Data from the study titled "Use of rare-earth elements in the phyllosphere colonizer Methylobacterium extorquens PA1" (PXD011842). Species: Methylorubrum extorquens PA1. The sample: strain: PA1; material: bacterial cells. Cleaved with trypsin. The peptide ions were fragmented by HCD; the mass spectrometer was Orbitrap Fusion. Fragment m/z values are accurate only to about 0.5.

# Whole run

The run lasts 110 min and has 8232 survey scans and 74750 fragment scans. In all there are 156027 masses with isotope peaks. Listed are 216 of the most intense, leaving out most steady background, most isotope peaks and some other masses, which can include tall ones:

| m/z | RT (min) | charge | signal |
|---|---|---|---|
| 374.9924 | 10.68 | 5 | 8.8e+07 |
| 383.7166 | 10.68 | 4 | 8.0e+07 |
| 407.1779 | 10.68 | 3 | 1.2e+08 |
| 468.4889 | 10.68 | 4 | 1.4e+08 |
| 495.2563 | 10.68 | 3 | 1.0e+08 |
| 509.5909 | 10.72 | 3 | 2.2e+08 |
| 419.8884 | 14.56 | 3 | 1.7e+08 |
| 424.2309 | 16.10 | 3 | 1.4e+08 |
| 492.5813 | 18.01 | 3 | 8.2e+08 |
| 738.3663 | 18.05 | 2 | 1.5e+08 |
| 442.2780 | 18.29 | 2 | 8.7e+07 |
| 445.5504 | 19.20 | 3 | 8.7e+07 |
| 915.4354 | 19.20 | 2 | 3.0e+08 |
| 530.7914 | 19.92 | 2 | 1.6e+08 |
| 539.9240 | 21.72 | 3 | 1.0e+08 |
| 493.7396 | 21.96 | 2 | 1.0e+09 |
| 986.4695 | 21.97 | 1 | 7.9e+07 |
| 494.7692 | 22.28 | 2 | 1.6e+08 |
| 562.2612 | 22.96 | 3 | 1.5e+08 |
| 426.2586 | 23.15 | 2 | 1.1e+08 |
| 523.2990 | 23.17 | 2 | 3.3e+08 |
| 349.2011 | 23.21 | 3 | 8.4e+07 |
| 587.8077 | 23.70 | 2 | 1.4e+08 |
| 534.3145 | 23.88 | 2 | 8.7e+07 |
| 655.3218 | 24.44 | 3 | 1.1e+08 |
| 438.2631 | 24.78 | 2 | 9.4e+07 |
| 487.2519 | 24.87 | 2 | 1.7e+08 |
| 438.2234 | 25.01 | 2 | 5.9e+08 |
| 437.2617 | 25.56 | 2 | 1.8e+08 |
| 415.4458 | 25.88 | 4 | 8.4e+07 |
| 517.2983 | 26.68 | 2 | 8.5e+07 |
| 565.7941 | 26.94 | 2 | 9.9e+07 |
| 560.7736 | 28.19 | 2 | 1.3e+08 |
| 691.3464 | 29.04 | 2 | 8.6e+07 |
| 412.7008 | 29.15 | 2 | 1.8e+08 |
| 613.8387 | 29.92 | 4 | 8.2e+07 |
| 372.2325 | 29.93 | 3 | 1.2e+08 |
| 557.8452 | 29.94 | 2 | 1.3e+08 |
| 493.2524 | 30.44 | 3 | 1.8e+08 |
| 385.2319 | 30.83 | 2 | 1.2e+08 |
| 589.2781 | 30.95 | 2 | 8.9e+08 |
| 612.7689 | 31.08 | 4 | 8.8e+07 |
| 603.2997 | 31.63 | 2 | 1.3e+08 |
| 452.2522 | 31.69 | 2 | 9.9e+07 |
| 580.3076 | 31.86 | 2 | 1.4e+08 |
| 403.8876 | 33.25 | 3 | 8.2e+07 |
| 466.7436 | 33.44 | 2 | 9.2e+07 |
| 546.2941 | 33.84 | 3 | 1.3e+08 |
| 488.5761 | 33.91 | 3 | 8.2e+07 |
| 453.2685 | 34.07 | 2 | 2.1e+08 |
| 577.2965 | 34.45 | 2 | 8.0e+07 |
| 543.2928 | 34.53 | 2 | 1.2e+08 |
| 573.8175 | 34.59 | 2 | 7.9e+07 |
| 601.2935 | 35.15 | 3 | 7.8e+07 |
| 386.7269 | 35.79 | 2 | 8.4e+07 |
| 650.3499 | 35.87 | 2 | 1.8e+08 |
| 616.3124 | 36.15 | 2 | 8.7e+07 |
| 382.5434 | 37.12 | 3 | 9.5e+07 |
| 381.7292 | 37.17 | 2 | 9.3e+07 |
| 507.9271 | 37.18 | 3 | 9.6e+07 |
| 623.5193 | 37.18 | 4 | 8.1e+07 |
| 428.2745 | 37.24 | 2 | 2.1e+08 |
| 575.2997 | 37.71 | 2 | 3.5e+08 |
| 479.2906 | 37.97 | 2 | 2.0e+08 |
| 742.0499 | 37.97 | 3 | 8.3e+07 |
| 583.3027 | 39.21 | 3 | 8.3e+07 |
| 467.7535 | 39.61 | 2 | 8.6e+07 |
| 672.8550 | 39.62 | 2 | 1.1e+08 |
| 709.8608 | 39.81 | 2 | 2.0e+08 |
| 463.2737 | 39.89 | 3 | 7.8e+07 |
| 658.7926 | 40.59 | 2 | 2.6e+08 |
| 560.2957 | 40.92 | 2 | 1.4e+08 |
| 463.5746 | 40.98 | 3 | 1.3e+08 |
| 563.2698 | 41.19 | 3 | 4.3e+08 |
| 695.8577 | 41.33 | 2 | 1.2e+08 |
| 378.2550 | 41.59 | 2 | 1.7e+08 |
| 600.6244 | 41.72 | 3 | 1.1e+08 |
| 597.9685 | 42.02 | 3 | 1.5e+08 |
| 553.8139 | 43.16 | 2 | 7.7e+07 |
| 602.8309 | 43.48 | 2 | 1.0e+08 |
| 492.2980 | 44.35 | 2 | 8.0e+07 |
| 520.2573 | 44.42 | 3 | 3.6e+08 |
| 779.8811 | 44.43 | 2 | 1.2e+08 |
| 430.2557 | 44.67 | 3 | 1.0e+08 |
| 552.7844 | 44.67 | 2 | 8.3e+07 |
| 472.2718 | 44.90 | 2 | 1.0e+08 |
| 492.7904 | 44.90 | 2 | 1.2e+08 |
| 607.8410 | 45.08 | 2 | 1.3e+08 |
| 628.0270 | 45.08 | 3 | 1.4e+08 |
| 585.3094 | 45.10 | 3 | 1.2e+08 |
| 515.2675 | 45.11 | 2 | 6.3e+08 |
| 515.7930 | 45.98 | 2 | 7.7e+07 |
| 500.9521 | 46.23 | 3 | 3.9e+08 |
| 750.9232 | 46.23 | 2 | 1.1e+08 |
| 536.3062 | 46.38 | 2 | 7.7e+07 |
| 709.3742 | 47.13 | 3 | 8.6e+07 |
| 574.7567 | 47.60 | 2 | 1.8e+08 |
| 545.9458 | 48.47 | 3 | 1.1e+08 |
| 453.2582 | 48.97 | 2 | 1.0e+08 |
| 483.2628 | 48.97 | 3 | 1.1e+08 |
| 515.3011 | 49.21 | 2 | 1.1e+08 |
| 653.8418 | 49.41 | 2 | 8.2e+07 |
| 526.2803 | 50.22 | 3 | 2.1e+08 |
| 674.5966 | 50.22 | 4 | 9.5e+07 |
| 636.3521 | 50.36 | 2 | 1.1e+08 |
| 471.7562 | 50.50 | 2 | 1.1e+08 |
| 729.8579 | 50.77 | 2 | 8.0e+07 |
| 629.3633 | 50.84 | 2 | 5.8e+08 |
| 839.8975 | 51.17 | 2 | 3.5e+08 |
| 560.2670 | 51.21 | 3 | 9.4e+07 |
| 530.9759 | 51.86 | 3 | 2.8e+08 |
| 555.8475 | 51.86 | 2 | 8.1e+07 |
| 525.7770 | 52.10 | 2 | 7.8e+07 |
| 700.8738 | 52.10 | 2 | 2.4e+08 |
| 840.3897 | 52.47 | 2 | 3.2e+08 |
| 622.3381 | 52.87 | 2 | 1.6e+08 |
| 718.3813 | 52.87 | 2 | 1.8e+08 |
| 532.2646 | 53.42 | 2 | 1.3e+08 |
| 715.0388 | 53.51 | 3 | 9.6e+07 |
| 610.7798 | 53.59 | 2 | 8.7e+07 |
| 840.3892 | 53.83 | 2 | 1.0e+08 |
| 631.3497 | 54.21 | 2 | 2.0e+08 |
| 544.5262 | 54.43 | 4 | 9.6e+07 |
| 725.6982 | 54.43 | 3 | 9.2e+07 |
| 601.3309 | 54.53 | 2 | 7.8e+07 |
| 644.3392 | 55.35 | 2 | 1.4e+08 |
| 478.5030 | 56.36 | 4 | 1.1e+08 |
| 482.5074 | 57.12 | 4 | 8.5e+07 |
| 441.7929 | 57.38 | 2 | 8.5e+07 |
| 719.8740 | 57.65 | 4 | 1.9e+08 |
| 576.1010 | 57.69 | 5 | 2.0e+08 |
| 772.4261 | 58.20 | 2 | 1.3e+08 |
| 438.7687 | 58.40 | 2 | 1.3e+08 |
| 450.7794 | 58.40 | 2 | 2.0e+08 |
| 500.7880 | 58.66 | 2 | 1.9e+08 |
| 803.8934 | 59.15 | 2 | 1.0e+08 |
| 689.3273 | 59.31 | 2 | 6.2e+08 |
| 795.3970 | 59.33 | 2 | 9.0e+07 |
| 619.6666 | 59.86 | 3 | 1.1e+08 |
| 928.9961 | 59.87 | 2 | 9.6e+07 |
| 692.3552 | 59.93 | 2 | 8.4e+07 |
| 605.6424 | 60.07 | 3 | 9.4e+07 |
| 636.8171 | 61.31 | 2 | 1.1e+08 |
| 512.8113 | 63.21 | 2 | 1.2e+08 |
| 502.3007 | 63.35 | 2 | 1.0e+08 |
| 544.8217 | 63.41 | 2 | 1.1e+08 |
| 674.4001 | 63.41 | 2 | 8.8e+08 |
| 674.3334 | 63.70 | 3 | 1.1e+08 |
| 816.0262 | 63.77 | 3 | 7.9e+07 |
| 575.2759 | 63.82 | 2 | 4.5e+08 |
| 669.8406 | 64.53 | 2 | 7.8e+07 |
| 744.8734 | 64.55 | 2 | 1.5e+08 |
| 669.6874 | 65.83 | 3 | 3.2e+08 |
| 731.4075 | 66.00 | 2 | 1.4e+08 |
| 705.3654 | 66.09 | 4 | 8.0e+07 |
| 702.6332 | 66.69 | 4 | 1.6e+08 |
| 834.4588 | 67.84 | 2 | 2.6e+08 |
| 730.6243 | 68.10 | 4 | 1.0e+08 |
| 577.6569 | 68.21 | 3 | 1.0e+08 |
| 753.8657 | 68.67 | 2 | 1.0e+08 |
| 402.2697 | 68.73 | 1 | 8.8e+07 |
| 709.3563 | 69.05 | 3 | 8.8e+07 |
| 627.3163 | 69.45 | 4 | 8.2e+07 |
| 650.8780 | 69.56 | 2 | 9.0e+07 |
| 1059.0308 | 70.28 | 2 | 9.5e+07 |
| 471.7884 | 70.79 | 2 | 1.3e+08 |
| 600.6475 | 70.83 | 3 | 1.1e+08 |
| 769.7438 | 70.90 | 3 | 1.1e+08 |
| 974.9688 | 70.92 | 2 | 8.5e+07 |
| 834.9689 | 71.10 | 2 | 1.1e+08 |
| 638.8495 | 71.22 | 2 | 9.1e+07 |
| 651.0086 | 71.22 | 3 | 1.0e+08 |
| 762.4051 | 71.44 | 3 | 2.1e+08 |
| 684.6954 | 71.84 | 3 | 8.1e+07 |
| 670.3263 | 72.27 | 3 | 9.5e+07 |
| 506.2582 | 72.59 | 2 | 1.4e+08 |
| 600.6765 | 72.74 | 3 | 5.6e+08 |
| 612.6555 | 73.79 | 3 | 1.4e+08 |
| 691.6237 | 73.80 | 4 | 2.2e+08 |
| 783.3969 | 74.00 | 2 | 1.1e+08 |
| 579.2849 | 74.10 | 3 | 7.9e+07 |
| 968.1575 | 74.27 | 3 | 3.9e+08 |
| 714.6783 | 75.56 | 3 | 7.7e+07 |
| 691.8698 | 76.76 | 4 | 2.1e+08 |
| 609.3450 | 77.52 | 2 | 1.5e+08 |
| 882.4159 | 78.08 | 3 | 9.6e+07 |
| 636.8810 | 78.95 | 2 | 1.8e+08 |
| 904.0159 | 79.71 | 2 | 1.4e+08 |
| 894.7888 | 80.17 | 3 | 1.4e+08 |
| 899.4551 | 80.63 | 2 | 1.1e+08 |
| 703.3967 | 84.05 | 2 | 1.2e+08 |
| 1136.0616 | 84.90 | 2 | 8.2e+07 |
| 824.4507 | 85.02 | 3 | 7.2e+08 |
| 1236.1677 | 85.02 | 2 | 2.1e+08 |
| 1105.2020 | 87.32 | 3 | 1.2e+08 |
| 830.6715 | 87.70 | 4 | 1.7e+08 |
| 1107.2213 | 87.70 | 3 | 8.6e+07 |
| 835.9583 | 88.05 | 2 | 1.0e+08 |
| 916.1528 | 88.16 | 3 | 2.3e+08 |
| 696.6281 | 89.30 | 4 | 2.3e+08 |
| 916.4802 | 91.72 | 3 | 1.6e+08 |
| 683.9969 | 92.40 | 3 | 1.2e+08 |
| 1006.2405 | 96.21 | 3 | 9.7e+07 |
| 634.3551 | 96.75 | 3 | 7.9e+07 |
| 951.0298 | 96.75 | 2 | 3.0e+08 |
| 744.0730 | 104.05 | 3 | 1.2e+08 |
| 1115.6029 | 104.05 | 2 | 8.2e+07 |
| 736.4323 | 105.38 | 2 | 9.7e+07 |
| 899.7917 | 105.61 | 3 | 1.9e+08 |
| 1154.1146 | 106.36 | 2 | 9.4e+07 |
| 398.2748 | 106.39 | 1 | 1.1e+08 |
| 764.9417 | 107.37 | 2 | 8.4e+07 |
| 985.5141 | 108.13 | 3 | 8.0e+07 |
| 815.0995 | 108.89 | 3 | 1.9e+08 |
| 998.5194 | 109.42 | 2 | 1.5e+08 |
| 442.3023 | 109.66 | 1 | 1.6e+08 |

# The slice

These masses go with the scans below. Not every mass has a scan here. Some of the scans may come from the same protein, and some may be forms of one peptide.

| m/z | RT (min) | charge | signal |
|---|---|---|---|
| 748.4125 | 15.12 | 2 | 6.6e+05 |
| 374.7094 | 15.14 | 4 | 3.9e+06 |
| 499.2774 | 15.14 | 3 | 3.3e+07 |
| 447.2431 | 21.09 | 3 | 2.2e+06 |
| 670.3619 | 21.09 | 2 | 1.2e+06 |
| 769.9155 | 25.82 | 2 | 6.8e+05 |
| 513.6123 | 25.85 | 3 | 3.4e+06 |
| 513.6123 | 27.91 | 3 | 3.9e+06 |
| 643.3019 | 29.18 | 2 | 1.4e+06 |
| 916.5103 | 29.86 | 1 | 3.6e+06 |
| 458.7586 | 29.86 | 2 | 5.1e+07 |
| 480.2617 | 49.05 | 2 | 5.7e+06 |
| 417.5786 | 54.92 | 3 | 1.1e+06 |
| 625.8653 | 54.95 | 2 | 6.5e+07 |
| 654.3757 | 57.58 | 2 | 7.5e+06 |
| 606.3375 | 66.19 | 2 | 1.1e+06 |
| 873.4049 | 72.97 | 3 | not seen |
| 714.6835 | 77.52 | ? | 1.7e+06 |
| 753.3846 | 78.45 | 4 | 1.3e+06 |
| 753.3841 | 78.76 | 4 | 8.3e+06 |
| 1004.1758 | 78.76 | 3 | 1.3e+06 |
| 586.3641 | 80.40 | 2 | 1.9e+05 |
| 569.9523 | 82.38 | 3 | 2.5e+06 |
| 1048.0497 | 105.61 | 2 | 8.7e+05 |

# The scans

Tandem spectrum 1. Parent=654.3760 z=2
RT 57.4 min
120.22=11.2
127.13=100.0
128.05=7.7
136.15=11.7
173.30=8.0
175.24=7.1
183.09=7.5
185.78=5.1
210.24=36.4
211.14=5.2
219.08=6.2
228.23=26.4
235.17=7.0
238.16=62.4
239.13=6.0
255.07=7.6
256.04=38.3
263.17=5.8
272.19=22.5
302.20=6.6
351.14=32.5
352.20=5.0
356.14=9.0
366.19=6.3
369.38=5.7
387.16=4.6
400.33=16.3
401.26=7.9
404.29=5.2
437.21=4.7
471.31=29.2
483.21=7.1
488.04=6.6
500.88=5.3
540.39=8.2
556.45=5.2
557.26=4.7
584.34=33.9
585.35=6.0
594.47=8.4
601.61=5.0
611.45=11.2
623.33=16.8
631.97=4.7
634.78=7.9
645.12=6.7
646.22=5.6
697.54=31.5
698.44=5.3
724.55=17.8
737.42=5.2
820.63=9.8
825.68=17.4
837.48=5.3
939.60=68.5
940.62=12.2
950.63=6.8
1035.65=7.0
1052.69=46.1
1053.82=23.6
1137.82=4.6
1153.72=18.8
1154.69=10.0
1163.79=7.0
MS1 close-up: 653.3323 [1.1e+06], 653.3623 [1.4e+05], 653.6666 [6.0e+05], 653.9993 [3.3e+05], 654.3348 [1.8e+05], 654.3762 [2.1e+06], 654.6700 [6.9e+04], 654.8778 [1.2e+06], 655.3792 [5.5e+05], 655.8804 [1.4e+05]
Peptide: [Carbamidomethyl]-PTINQLIAQPR (moderate, 70%)
From: Small ribosomal subunit protein uS12 (rpsL, A9W4P6, Methylorubrum extorquens), if the peptide is right
Explained peaks: 175.24 [y1] | 272.19 [y2] | 400.33 [y3] | 471.31 [y4] | 584.34 [y5] | 697.54 [y6] | 825.68 [y7] | 939.60 [y8] | 1052.69 [y9] | 1153.72 [y10] | 256.04 [b2] | 369.38 [b3] | 483.21 [b4] | 611.45 [b5] | 724.55 [b6] | 837.48 [b7] | 1035.65 [y9-17] | 238.16 [b2-18] | 351.14 [b3-18] | 594.47 [b5-17] | 820.63 [b7-17] | 127.13 [a1] | 228.23 [a2] | 585.35 [y5 iso1] | 698.44 [y6 iso1] | 940.62 [y8 iso1] | 1053.82 [y9 iso1] | 1154.69 [y10 iso1]

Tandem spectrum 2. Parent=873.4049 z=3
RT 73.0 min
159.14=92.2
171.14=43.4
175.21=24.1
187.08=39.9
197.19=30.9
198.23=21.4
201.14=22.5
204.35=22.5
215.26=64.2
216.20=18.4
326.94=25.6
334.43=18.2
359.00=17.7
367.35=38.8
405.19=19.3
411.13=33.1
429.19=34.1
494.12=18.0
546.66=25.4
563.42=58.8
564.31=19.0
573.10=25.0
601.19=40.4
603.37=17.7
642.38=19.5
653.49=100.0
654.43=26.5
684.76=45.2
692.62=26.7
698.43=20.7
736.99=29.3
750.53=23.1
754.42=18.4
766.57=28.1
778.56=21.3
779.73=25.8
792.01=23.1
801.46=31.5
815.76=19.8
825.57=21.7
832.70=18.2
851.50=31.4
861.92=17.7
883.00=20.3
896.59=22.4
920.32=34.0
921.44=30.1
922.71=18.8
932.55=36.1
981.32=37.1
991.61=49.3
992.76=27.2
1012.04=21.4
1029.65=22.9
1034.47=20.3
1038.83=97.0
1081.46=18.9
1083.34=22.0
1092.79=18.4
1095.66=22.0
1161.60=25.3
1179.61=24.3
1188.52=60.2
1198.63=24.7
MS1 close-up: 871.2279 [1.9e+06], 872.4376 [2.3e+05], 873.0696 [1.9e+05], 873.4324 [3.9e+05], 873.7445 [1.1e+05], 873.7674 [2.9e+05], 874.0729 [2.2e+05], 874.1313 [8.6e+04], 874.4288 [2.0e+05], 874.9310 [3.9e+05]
Peptide: no reliable match

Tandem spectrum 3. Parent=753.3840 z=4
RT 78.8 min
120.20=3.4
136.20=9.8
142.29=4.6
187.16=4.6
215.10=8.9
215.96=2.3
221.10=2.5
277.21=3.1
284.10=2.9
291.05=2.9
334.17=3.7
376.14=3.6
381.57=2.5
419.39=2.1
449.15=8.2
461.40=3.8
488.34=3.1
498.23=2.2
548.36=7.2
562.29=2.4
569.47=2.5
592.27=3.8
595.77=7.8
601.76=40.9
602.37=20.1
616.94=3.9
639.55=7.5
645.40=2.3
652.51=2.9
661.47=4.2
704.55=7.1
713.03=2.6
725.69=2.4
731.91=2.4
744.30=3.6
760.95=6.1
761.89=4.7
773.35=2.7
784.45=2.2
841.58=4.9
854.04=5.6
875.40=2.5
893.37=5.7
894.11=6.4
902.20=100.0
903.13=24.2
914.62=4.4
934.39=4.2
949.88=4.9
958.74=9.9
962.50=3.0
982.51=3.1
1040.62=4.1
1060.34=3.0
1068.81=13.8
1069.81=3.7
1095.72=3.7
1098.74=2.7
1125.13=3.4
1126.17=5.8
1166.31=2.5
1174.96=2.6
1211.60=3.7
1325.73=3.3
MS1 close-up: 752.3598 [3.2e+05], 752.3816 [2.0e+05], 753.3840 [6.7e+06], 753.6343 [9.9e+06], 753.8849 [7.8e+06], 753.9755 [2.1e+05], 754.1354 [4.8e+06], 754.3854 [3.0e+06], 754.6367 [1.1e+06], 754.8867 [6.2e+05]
Peptide: LTN[Deamidated]GFEVIGYIPGEGHNLQEHSVVMIR (strong, 85%)
From: Small ribosomal subunit protein uS12 (rpsL, A9W4P6, Methylorubrum extorquens)
Explained peaks: 419.39 [y3] | 704.55 [y6] | 841.58 [y7] | 1098.74 [y9] | 1211.60 [y10] | 1325.73 [y11] | 902.20 [y16^2] | 601.76 [y16^3] | 958.74 [y17^2] | 1068.81 [y19^2] | 1125.13 [y20^2] | 215.10 [b2] | 875.40 [b8] | 1095.72 [b10] | 645.40 [b6-18] | 187.16 [a2] | 120.20 [imm(F)] | 136.20 [imm(Y)]

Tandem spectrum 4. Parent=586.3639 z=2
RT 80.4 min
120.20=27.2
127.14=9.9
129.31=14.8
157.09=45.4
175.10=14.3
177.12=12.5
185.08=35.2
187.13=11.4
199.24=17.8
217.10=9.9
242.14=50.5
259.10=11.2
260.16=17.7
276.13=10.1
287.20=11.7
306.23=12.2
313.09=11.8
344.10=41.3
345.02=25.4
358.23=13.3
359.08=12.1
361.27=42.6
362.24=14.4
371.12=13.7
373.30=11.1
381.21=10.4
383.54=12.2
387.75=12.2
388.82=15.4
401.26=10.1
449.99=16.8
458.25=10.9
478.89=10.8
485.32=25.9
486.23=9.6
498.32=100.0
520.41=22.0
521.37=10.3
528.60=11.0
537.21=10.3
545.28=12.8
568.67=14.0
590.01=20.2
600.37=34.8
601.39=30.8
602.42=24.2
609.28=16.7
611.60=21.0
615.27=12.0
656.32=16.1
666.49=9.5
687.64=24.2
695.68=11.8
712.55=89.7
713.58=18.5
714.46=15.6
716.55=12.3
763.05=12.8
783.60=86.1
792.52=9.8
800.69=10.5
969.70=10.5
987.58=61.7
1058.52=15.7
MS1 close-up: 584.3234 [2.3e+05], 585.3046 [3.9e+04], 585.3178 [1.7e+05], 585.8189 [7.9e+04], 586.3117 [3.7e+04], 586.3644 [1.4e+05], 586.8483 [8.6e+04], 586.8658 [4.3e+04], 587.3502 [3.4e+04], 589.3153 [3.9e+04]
Peptide: LAGFATIPLIR (very strong, 99%)
From: Lipid A biosynthesis lauroyl acyltransferase (lpxM, A0A2N9AN78, Methylorubrum extorquens)
Explained peaks: 175.10 [y1] | 401.26 [y3] | 498.32 [y4] | 306.23 [y5^2] | 712.55 [y6] | 783.60 [y7] | 987.58 [y9] | 1058.52 [y10] | 185.08 [b2] | 242.14 [b3] | 371.12 [b4-18] | 656.32 [b7-18] | 157.09 [a2] | 361.27 [a4] | 120.20 [imm(F)] | 713.58 [y6 iso1]

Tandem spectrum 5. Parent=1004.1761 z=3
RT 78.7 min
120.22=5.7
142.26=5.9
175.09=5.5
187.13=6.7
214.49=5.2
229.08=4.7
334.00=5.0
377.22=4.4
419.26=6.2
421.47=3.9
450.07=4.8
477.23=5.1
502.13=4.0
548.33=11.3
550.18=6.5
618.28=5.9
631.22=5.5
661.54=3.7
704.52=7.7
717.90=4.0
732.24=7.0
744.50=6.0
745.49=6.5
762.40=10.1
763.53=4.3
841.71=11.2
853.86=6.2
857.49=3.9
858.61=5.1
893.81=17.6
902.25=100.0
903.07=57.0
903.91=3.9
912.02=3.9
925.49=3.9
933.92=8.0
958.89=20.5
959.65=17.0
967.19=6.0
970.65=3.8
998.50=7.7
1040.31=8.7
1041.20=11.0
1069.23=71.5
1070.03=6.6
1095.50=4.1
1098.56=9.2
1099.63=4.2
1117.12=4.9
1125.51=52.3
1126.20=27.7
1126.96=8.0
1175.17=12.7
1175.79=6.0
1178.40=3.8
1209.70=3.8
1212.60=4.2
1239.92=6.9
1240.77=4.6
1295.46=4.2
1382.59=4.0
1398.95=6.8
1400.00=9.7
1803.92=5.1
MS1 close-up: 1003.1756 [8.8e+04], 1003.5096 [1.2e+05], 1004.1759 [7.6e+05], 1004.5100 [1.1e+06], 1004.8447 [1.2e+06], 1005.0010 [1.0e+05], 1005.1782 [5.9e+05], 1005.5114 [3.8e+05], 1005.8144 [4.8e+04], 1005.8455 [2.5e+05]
The same neutral mass as scan 3, at another charge and at about the same time. A modification may sit on another residue here, which would move the fragments between the two sites. Shared peaks include that scan's y3, y6, y7, y16^2, y17^2, y19^2 and y20^2.
Peptide: LTNGFEVIGYIPGEGHNLQ[Deamidated]EHSVVMIR (moderate, 80%); LTNGFEVIGYIPGEGHN[Deamidated]LQEHSVVMIR (very weak, 10%)
From: Small ribosomal subunit protein uS12 (rpsL, A9W4P6, Methylorubrum extorquens)
Explained peaks under the best match: 175.09 [y1] | 419.26 [y3] | 704.52 [y6] | 841.71 [y7] | 421.47 [y7^2] | 970.65 [y8] | 1212.60 [y10] | 853.86 [y15^2] | 1803.92 [y16] | 902.25 [y16^2] | 958.89 [y17^2] | 1040.31 [y18^2] | 1069.23 [y19^2] | 1125.51 [y20^2] | 1175.17 [y21^2] | 1239.92 [y22^2] | 1398.95 [y25^2] | 744.50 [b7-17] | 857.49 [b8-17] | 187.13 [a2] | 893.81 [y16-18^2 or y16-17^2] | 120.22 [imm(F)]

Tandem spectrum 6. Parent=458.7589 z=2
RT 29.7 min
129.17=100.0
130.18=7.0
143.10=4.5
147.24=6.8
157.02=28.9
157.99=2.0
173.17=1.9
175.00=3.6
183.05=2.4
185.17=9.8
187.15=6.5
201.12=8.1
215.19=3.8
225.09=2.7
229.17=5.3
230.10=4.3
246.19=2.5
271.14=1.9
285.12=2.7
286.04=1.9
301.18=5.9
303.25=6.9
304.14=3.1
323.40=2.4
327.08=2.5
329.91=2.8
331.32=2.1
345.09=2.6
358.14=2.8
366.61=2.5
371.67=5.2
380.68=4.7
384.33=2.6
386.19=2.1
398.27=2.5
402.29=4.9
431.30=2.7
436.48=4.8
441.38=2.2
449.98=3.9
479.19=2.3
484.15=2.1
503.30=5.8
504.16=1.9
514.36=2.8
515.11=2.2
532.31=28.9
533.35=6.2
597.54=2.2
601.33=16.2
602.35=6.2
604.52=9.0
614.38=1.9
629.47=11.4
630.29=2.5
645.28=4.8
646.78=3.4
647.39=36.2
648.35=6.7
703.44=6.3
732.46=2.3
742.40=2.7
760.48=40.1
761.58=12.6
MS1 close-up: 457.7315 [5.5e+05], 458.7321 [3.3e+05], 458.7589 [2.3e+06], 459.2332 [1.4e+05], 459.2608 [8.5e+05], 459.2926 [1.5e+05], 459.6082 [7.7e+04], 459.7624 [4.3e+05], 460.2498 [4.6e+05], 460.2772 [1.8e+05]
Peptide: GVLDTQGVK (very strong, 99%)
From: Small ribosomal subunit protein uS12 (rpsL, A9W4P6, Methylorubrum extorquens)
Explained peaks: 147.24 [y1] | 246.19 [y2] | 303.25 [y3] | 431.30 [y4] | 532.31 [y5] | 647.39 [y6] | 760.48 [y7] | 157.02 [b2] | 614.38 [b6] | 229.17 [y2-17] | 514.36 [y5-18] | 629.47 [y6-18] | 129.17 [a2] | 533.35 [y5 iso1] | 648.35 [y6 iso1] | 761.58 [y7 iso1]

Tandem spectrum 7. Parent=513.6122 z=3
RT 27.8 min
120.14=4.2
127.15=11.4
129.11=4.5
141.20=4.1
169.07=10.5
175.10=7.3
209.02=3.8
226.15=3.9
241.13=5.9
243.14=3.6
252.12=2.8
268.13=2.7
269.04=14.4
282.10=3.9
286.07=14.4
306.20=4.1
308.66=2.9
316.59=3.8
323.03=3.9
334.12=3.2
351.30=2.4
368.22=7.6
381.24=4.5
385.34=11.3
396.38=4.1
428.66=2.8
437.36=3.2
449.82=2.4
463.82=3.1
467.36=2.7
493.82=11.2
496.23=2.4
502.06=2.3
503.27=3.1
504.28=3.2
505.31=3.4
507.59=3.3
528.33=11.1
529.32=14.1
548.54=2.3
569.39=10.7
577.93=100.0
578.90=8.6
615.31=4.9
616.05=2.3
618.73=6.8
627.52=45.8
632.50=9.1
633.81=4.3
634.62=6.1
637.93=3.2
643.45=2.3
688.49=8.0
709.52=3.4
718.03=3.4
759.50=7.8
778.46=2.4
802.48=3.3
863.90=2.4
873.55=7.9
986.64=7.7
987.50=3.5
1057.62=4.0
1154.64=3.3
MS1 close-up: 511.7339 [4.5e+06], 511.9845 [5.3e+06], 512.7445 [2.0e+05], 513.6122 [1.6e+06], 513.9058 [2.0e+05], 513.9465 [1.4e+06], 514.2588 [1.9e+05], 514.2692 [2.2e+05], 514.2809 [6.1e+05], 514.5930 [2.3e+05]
Peptide: NK[Carbamyl]VPALNAC[Carbamidomethyl]PQKR (moderate, 75%); [Carbamyl]-NKVPALNAC[Carbamidomethyl]PQKR (very weak, 15%)
From: Small ribosomal subunit protein uS12 (rpsL, A9W4P6, Methylorubrum extorquens)
Explained peaks under the best match: 528.33 [y4] | 688.49 [y5] | 759.50 [y6] | 873.55 [y7] | 437.36 [y7^2] | 986.64 [y8] | 493.82 [y8^2] | 1057.62 [y9] | 529.32 [y9^2] | 1154.64 [y10] | 577.93 [y10^2] | 627.52 [y11^2] | 385.34 [b3] | 987.50 [y8 iso1]

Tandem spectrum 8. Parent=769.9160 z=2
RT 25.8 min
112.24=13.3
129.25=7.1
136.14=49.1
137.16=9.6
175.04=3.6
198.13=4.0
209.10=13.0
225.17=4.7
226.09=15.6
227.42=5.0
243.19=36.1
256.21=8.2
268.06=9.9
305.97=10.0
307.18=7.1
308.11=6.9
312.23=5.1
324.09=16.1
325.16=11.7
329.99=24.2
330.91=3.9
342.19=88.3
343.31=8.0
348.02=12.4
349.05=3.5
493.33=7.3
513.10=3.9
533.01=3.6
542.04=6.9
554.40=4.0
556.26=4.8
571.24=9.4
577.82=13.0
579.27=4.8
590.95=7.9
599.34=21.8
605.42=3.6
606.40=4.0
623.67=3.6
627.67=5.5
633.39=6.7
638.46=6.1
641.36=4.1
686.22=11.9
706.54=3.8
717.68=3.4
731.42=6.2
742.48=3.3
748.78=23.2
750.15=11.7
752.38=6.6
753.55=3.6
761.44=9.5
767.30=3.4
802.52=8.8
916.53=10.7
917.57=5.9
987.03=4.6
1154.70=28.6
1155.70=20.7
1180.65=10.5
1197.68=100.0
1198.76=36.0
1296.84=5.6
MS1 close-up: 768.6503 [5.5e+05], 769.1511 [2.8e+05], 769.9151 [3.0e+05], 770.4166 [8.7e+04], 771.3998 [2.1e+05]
Peptide: NKVPALNAC[Carbamidomethyl]PQK[Carbamyl]R (strong, 90%)
From: Small ribosomal subunit protein uS12 (rpsL, A9W4P6, Methylorubrum extorquens)
Explained peaks: 175.04 [y1] | 571.24 [y4] | 731.42 [y5] | 802.52 [y6] | 916.53 [y7] | 1197.68 [y10] | 599.34 [y10^2] | 1296.84 [y11] | 243.19 [b2] | 342.19 [b3] | 623.67 [b6] | 554.40 [y4-17] | 1180.65 [y10-17] | 225.17 [b2-18] | 226.09 [b2-17] | 324.09 [b3-18] | 493.33 [b5-17] | 605.42 [b6-18] | 606.40 [b6-17] | 917.57 [y7 iso1] | 1198.76 [y10 iso1]

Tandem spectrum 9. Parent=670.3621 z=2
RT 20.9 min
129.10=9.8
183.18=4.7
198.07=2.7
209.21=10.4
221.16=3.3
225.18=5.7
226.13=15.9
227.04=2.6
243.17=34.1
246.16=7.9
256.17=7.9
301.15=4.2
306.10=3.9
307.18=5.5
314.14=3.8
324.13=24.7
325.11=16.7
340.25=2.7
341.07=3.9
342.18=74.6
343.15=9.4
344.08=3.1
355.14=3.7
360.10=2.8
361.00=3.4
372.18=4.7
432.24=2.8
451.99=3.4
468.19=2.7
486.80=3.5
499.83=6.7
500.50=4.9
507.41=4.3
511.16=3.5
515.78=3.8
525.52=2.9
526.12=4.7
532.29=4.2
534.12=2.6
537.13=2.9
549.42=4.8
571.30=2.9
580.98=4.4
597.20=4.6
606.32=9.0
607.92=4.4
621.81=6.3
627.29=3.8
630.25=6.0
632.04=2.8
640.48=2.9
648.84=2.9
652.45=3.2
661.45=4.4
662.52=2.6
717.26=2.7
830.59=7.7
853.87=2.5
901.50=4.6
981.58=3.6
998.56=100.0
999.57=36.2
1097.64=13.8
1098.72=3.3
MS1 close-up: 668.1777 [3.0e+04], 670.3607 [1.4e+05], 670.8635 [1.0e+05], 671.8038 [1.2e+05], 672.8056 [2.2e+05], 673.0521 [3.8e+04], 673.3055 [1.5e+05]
Relative to scan 8, this peptide measures about 199.11 Da lighter. The peaks in common include scan 8's b2 and b3. Moved by the same mass, divided by the ion's charge: that scan's y4 to 372.18 (y3 here), y5 to 532.29 (y4 here), y10 to 998.56 (y9 here), y10^2 to 499.83 (y9^2 here), y11 to 1097.64 (y10 here).
Peptide: NKVPALNAC[Carbamidomethyl]PQK (very strong, 99%)
From: Small ribosomal subunit protein uS12 (rpsL, A9W4P6, Methylorubrum extorquens)
Explained peaks: 372.18 [y3] | 532.29 [y4] | 830.59 [y7] | 901.50 [y8] | 998.56 [y9] | 499.83 [y9^2] | 1097.64 [y10] | 549.42 [y10^2] | 243.17 [b2] | 342.18 [b3] | 129.10 [y1-18] | 981.58 [y9-17] | 225.18 [b2-18] | 226.13 [b2-17] | 324.13 [b3-18] | 606.32 [b6-17] | 999.57 [y9 iso1] | 1098.72 [y10 iso1]

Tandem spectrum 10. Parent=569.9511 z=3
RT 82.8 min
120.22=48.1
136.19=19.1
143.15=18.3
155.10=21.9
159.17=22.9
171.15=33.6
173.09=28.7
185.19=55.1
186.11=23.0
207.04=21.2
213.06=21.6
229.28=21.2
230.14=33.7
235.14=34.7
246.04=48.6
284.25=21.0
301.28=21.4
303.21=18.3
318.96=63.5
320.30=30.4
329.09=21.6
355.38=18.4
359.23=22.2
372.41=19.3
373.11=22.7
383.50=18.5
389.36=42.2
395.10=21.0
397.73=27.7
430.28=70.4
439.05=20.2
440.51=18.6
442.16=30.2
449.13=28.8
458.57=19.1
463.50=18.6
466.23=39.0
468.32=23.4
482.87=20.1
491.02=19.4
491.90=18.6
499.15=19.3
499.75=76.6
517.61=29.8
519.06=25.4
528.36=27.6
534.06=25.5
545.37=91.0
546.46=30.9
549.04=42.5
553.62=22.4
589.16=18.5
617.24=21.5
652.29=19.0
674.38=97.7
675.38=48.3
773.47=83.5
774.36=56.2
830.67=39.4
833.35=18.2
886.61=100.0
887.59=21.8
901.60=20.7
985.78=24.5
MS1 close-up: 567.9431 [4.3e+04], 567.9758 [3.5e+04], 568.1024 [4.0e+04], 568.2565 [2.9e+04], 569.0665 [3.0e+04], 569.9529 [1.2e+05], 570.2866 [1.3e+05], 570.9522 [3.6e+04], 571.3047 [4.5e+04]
Peptide: no peptide assigned

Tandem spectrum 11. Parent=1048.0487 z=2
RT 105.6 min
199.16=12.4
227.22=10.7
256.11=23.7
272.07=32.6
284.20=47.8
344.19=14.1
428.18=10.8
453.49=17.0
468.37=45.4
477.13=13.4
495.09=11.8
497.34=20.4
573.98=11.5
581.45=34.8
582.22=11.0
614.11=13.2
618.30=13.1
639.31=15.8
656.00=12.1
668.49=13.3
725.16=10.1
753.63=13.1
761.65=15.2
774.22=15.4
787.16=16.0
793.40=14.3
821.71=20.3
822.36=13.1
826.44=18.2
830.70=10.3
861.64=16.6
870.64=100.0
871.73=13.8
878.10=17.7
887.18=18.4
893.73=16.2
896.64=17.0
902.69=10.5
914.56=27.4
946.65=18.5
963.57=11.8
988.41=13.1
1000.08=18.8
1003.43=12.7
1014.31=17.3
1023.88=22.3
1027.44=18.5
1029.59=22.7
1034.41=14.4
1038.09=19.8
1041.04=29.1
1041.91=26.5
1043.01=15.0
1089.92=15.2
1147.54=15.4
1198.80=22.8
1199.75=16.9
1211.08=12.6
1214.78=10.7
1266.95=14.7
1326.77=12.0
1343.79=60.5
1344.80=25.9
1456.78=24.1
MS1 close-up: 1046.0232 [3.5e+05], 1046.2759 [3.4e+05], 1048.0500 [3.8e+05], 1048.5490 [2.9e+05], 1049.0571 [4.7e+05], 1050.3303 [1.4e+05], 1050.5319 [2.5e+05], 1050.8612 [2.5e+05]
Peptide: LLEPWLGSGLDMSDLPVPR (very strong, 99%)
From: ABC transporter permease (KEC54_16015, A0A1P8QT76, Methylorubrum extorquens)
Explained peaks: 272.07 [y2] | 468.37 [y4] | 581.45 [y5] | 914.56 [y8] | 1029.59 [y9] | 1343.79 [y13] | 1456.78 [y14] | 870.64 [y16^2] | 227.22 [b2] | 639.31 [b5] | 896.64 [b8] | 199.16 [a2] | 1344.80 [y13 iso1]

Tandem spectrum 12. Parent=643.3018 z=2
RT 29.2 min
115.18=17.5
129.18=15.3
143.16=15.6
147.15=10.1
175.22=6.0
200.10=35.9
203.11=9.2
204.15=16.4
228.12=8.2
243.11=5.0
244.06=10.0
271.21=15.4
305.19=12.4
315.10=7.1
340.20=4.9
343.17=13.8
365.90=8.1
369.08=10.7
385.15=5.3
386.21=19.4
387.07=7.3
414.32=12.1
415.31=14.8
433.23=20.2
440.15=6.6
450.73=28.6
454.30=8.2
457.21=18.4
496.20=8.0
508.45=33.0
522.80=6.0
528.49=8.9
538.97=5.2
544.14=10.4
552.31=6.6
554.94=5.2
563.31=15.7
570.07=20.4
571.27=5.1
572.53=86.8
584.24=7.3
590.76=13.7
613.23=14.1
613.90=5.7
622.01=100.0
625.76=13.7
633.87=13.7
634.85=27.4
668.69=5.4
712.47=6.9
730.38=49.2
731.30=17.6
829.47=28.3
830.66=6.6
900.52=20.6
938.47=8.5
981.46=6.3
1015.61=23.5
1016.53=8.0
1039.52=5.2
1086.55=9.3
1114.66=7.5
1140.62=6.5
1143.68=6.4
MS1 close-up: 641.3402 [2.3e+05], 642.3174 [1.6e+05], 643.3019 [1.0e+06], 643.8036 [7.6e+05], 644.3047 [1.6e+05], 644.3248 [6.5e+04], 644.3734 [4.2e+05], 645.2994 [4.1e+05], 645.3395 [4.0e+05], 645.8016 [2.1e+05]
Peptide: unknown

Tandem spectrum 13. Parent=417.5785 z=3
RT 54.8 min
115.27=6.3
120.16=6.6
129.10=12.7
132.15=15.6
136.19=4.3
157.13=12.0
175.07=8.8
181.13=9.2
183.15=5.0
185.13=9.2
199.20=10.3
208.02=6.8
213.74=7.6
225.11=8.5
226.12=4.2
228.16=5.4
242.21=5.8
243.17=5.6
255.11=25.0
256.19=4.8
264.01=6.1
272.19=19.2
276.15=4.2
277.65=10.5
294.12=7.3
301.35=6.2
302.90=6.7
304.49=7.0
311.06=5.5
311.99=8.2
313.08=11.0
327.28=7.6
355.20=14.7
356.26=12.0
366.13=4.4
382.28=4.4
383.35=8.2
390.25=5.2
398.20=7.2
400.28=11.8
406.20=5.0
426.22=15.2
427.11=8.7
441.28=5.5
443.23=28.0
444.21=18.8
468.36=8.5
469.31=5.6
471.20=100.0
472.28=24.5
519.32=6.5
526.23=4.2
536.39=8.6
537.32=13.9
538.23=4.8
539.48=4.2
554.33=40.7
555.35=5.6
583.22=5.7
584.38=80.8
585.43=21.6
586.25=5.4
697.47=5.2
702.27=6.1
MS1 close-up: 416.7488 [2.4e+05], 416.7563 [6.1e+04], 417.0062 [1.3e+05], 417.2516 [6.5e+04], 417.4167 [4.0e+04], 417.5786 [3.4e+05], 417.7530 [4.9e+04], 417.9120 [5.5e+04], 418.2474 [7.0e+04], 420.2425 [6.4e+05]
Peptide: PTINQLIAQPR (very strong, 99%)
From: Small ribosomal subunit protein uS12 (rpsL, A9W4P6, Methylorubrum extorquens)
Explained peaks: 175.07 [y1] | 272.19 [y2] | 400.28 [y3] | 471.20 [y4] | 584.38 [y5] | 697.47 [y6] | 199.20 [b2] | 426.22 [b4] | 554.33 [b5] | 277.65 [b5^2] | 157.13 [y1-18] | 181.13 [b2-18] | 537.32 [b5-17] | 472.28 [y4 iso1] | 538.23 [b5-17 iso1] | 555.35 [b5 iso1] | 585.43 [y5 iso1]

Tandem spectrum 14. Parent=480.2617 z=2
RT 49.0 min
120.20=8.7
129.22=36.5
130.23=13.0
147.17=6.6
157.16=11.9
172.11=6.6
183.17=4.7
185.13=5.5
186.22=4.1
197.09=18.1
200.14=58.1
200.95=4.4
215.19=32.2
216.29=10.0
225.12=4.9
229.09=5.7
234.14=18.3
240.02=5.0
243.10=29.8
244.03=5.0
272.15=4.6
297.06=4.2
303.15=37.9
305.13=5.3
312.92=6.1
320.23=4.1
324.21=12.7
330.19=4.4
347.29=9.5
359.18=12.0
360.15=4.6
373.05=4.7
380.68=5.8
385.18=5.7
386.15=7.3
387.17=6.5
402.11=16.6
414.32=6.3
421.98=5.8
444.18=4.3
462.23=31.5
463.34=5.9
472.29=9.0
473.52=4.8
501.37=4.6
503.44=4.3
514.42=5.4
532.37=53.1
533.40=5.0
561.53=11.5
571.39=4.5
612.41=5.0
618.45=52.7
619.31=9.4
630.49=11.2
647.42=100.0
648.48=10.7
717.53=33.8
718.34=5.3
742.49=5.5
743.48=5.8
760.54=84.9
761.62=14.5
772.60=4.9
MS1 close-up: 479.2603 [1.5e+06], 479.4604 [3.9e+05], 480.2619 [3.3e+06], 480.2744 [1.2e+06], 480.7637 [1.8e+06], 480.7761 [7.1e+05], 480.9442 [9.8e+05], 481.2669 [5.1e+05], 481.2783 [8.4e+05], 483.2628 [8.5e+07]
Compared with scan 6, the neutral mass is about 43.01 Da heavier. Shared peaks include that scan's y1, y3, y5, y6 and y7. Shifted by that mass: that scan's b2 to 200.14.
Peptide: [Carbamyl]-GVLDTQGVK (moderate, 80%)
From: Small ribosomal subunit protein uS12 (rpsL, A9W4P6, Methylorubrum extorquens), if the peptide is right
Explained peaks: 147.17 [y1] | 303.15 [y3] | 532.37 [y5] | 647.42 [y6] | 324.21 [y6^2] | 760.54 [y7] | 200.14 [b2] | 129.22 [y1-18] | 414.32 [y4-17] | 514.42 [y5-18] | 742.49 [y7-18] | 743.48 [y7-17] | 172.11 [a2] | 533.40 [y5 iso1] | 648.48 [y6 iso1] | 761.62 [y7 iso1]

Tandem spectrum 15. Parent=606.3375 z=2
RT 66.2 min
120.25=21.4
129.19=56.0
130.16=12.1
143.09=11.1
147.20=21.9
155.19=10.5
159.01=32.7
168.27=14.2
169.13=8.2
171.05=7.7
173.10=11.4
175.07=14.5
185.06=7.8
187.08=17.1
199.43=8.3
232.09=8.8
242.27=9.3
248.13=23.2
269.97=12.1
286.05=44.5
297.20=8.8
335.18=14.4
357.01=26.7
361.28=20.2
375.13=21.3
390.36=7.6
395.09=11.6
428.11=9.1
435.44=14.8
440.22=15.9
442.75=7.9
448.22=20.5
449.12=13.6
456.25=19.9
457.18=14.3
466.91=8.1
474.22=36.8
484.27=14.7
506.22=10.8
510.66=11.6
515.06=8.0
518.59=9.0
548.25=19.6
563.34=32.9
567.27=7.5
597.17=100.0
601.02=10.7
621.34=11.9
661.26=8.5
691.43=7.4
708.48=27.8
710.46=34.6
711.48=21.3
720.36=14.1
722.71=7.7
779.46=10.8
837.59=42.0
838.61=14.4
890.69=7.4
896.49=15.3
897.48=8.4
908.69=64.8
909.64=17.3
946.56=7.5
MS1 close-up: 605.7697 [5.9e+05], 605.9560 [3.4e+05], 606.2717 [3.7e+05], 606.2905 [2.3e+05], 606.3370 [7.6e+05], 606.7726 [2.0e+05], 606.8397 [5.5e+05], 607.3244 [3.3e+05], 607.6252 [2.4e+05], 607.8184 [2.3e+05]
Peptide: none found

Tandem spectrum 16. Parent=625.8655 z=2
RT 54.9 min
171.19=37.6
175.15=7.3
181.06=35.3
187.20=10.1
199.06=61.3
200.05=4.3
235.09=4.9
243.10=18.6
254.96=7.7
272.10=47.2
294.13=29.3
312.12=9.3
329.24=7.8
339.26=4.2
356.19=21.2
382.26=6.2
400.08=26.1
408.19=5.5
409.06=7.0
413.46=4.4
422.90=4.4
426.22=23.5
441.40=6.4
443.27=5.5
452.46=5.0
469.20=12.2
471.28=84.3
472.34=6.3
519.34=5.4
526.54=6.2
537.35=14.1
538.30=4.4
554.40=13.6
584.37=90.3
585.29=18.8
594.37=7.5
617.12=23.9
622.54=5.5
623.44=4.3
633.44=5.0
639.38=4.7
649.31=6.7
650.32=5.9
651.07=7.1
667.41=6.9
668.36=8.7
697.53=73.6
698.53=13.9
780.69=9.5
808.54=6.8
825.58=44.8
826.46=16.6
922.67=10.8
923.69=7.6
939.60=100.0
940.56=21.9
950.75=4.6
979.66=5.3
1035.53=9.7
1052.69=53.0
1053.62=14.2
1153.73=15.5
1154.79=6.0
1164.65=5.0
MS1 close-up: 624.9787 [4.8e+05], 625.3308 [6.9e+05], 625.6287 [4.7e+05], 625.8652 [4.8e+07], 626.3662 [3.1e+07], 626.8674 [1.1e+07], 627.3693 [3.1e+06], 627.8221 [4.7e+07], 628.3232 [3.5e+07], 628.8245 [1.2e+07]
The same neutral mass as scan 13, at another charge and at about the same time. Recurring here: scan 13's b4, b5, y1, y2, y3, y4, y5 and y6.
Peptide: PTINQLIAQPR (very strong, 99%)
From: Small ribosomal subunit protein uS12 (rpsL, A9W4P6, Methylorubrum extorquens)
Explained peaks: 175.15 [y1] | 272.10 [y2] | 400.08 [y3] | 471.28 [y4] | 584.37 [y5] | 697.53 [y6] | 825.58 [y7] | 413.46 [y7^2] | 939.60 [y8] | 1052.69 [y9] | 1153.73 [y10] | 199.06 [b2] | 312.12 [b3] | 426.22 [b4] | 554.40 [b5] | 667.41 [b6] | 780.69 [b7] | 979.66 [b9] | 382.26 [y3-18] | 808.54 [y7-17] | 922.67 [y8-17] | 1035.53 [y9-17] | 181.06 [b2-18] | 294.13 [b3-18] | 408.19 [b4-18] | 537.35 [b5-17] | 649.31 [b6-18] | 171.19 [a2] | 639.38 [a6] | 617.12 [p-18^2] | 472.34 [y4 iso1] | 538.30 [b5-17 iso1] | 585.29 [y5 iso1] | 698.53 [y6 iso1] | 826.46 [y7 iso1] | 923.69 [y8-17 iso1] | 940.56 [y8 iso1] | 1053.62 [y9 iso1] | 1154.79 [y10 iso1]

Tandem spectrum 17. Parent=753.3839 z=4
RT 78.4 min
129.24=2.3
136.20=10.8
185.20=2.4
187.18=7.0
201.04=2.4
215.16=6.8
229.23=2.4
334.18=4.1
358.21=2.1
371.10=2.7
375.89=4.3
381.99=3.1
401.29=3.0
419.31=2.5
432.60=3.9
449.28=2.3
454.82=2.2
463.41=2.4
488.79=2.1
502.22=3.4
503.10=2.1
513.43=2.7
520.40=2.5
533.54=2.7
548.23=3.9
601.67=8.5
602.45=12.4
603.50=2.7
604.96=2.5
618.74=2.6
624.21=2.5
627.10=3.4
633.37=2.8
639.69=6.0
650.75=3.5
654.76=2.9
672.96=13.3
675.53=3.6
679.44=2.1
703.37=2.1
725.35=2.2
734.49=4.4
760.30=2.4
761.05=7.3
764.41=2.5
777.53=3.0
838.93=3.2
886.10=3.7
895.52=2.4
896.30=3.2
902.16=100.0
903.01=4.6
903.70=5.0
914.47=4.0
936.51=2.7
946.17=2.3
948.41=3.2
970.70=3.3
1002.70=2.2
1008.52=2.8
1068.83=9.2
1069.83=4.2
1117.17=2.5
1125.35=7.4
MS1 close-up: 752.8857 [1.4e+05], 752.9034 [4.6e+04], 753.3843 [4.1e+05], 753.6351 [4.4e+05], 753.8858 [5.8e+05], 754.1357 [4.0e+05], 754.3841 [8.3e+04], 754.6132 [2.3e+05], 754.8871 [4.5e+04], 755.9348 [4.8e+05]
The same precursor as scan 3 and at about the same time. Recurring here: scan 3's b2, y3, y16^2, y16^3 and y19^2.
Peptide: LTN[Deamidated]GFEVIGYIPGEGHNLQEHSVVMIR (moderate, 70%)
From: Small ribosomal subunit protein uS12 (rpsL, A9W4P6, Methylorubrum extorquens), if the peptide is right
Explained peaks: 419.31 [y3] | 902.16 [y16^2] | 601.67 [y16^3] | 1068.83 [y19^2] | 215.16 [b2] | 914.47 [b9-18] | 672.96 [b13-18^2] | 187.18 [a2] | 136.20 [imm(Y)]

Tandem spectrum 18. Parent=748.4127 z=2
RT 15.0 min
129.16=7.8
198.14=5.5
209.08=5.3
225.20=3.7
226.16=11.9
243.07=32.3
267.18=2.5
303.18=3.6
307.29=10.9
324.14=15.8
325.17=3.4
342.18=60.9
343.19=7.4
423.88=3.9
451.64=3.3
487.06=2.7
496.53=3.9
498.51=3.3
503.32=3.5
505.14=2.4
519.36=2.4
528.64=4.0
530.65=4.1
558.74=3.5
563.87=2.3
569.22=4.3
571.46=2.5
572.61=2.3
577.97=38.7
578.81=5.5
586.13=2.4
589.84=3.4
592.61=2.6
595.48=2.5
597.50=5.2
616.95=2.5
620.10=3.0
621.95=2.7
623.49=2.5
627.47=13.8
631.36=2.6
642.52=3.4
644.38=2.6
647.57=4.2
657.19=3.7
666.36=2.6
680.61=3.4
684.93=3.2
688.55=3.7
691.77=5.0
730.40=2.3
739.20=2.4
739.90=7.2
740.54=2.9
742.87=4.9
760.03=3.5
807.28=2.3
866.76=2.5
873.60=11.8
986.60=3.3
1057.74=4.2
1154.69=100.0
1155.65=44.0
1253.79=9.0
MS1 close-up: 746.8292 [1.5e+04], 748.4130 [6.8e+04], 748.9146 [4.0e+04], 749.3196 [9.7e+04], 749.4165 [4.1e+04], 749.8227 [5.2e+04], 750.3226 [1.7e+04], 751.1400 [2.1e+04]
Relative to scan 8, this peptide measures about 43.01 Da lighter. Recurring here: scan 8's b2, b3 and b6. Moved by the same mass, divided by the ion's charge: that scan's y5 to 688.55, y7 to 873.60, y10 to 1154.69, y10^2 to 577.97, y11 to 1253.79.
Peptide: NKVPALNAC[Carbamidomethyl]PQKR (very strong, 99%)
From: Small ribosomal subunit protein uS12 (rpsL, A9W4P6, Methylorubrum extorquens)
Explained peaks: 303.18 [y2] | 688.55 [y5] | 873.60 [y7] | 986.60 [y8] | 1057.74 [y9] | 1154.69 [y10] | 577.97 [y10^2] | 1253.79 [y11] | 627.47 [y11^2] | 243.07 [b2] | 342.18 [b3] | 623.49 [b6] | 225.20 [b2-18] | 226.16 [b2-17] | 324.14 [b3-18] | 595.48 [a6] | 1155.65 [y10 iso1]

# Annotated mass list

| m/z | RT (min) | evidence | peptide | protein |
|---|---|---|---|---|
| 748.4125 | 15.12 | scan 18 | NKVPALNAC[Carbamidomethyl]PQKR | rpsL |
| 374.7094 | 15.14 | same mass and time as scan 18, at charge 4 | NKVPALNAC[Carbamidomethyl]PQKR | rpsL |
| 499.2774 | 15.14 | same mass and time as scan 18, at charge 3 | NKVPALNAC[Carbamidomethyl]PQKR | rpsL |
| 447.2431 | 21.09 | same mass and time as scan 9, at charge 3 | NKVPALNAC[Carbamidomethyl]PQK | rpsL |
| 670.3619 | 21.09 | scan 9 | NKVPALNAC[Carbamidomethyl]PQK | rpsL |
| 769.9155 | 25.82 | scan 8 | NKVPALNAC[Carbamidomethyl]PQK[Carbamyl]R | rpsL |
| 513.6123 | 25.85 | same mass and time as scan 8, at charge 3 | NKVPALNAC[Carbamidomethyl]PQK[Carbamyl]R | rpsL |
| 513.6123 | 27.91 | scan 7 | NK[Carbamyl]VPALNAC[Carbamidomethyl]PQKR (site uncertain) | rpsL |
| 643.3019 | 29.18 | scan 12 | not assigned | - |
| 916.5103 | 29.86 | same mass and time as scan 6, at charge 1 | GVLDTQGVK | rpsL |
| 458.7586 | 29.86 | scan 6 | GVLDTQGVK | rpsL |
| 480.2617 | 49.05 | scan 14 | [Carbamyl]-GVLDTQGVK (uncertain) | rpsL, if the peptide is right |
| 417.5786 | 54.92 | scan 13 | PTINQLIAQPR | rpsL |
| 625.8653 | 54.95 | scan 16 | PTINQLIAQPR | rpsL |
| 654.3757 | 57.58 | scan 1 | [Carbamidomethyl]-PTINQLIAQPR (uncertain) | rpsL, if the peptide is right |
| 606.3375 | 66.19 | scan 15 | not assigned | - |
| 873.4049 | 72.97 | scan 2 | not assigned | - |
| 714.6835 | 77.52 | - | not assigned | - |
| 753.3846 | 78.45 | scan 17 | LTN[Deamidated]GFEVIGYIPGEGHNLQEHSVVMIR (uncertain) | rpsL, if the peptide is right |
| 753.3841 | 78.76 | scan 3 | LTN[Deamidated]GFEVIGYIPGEGHNLQEHSVVMIR | rpsL |
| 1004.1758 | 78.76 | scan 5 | LTNGFEVIGYIPGEGHNLQ[Deamidated]EHSVVMIR (site uncertain) | rpsL |
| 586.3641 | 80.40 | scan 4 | LAGFATIPLIR | lpxM |
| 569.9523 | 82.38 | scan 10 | not assigned | - |
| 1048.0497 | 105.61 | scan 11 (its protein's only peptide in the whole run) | LLEPWLGSGLDMSDLPVPR | ABC transporter permease (A0A1P8QT76) (rests on one peptide) |

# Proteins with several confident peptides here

- Scans 3, 5, 6, 7, 8, 9, 13, 16 and 18: 5 peptides of Small ribosomal subunit protein uS12 (rpsL, A9W4P6, Methylorubrum extorquens). These scans cover residues 2-12, 19-31, 57-83 and 100-108 of its 123 residues. Scans 1, 14 and 17 may belong here too.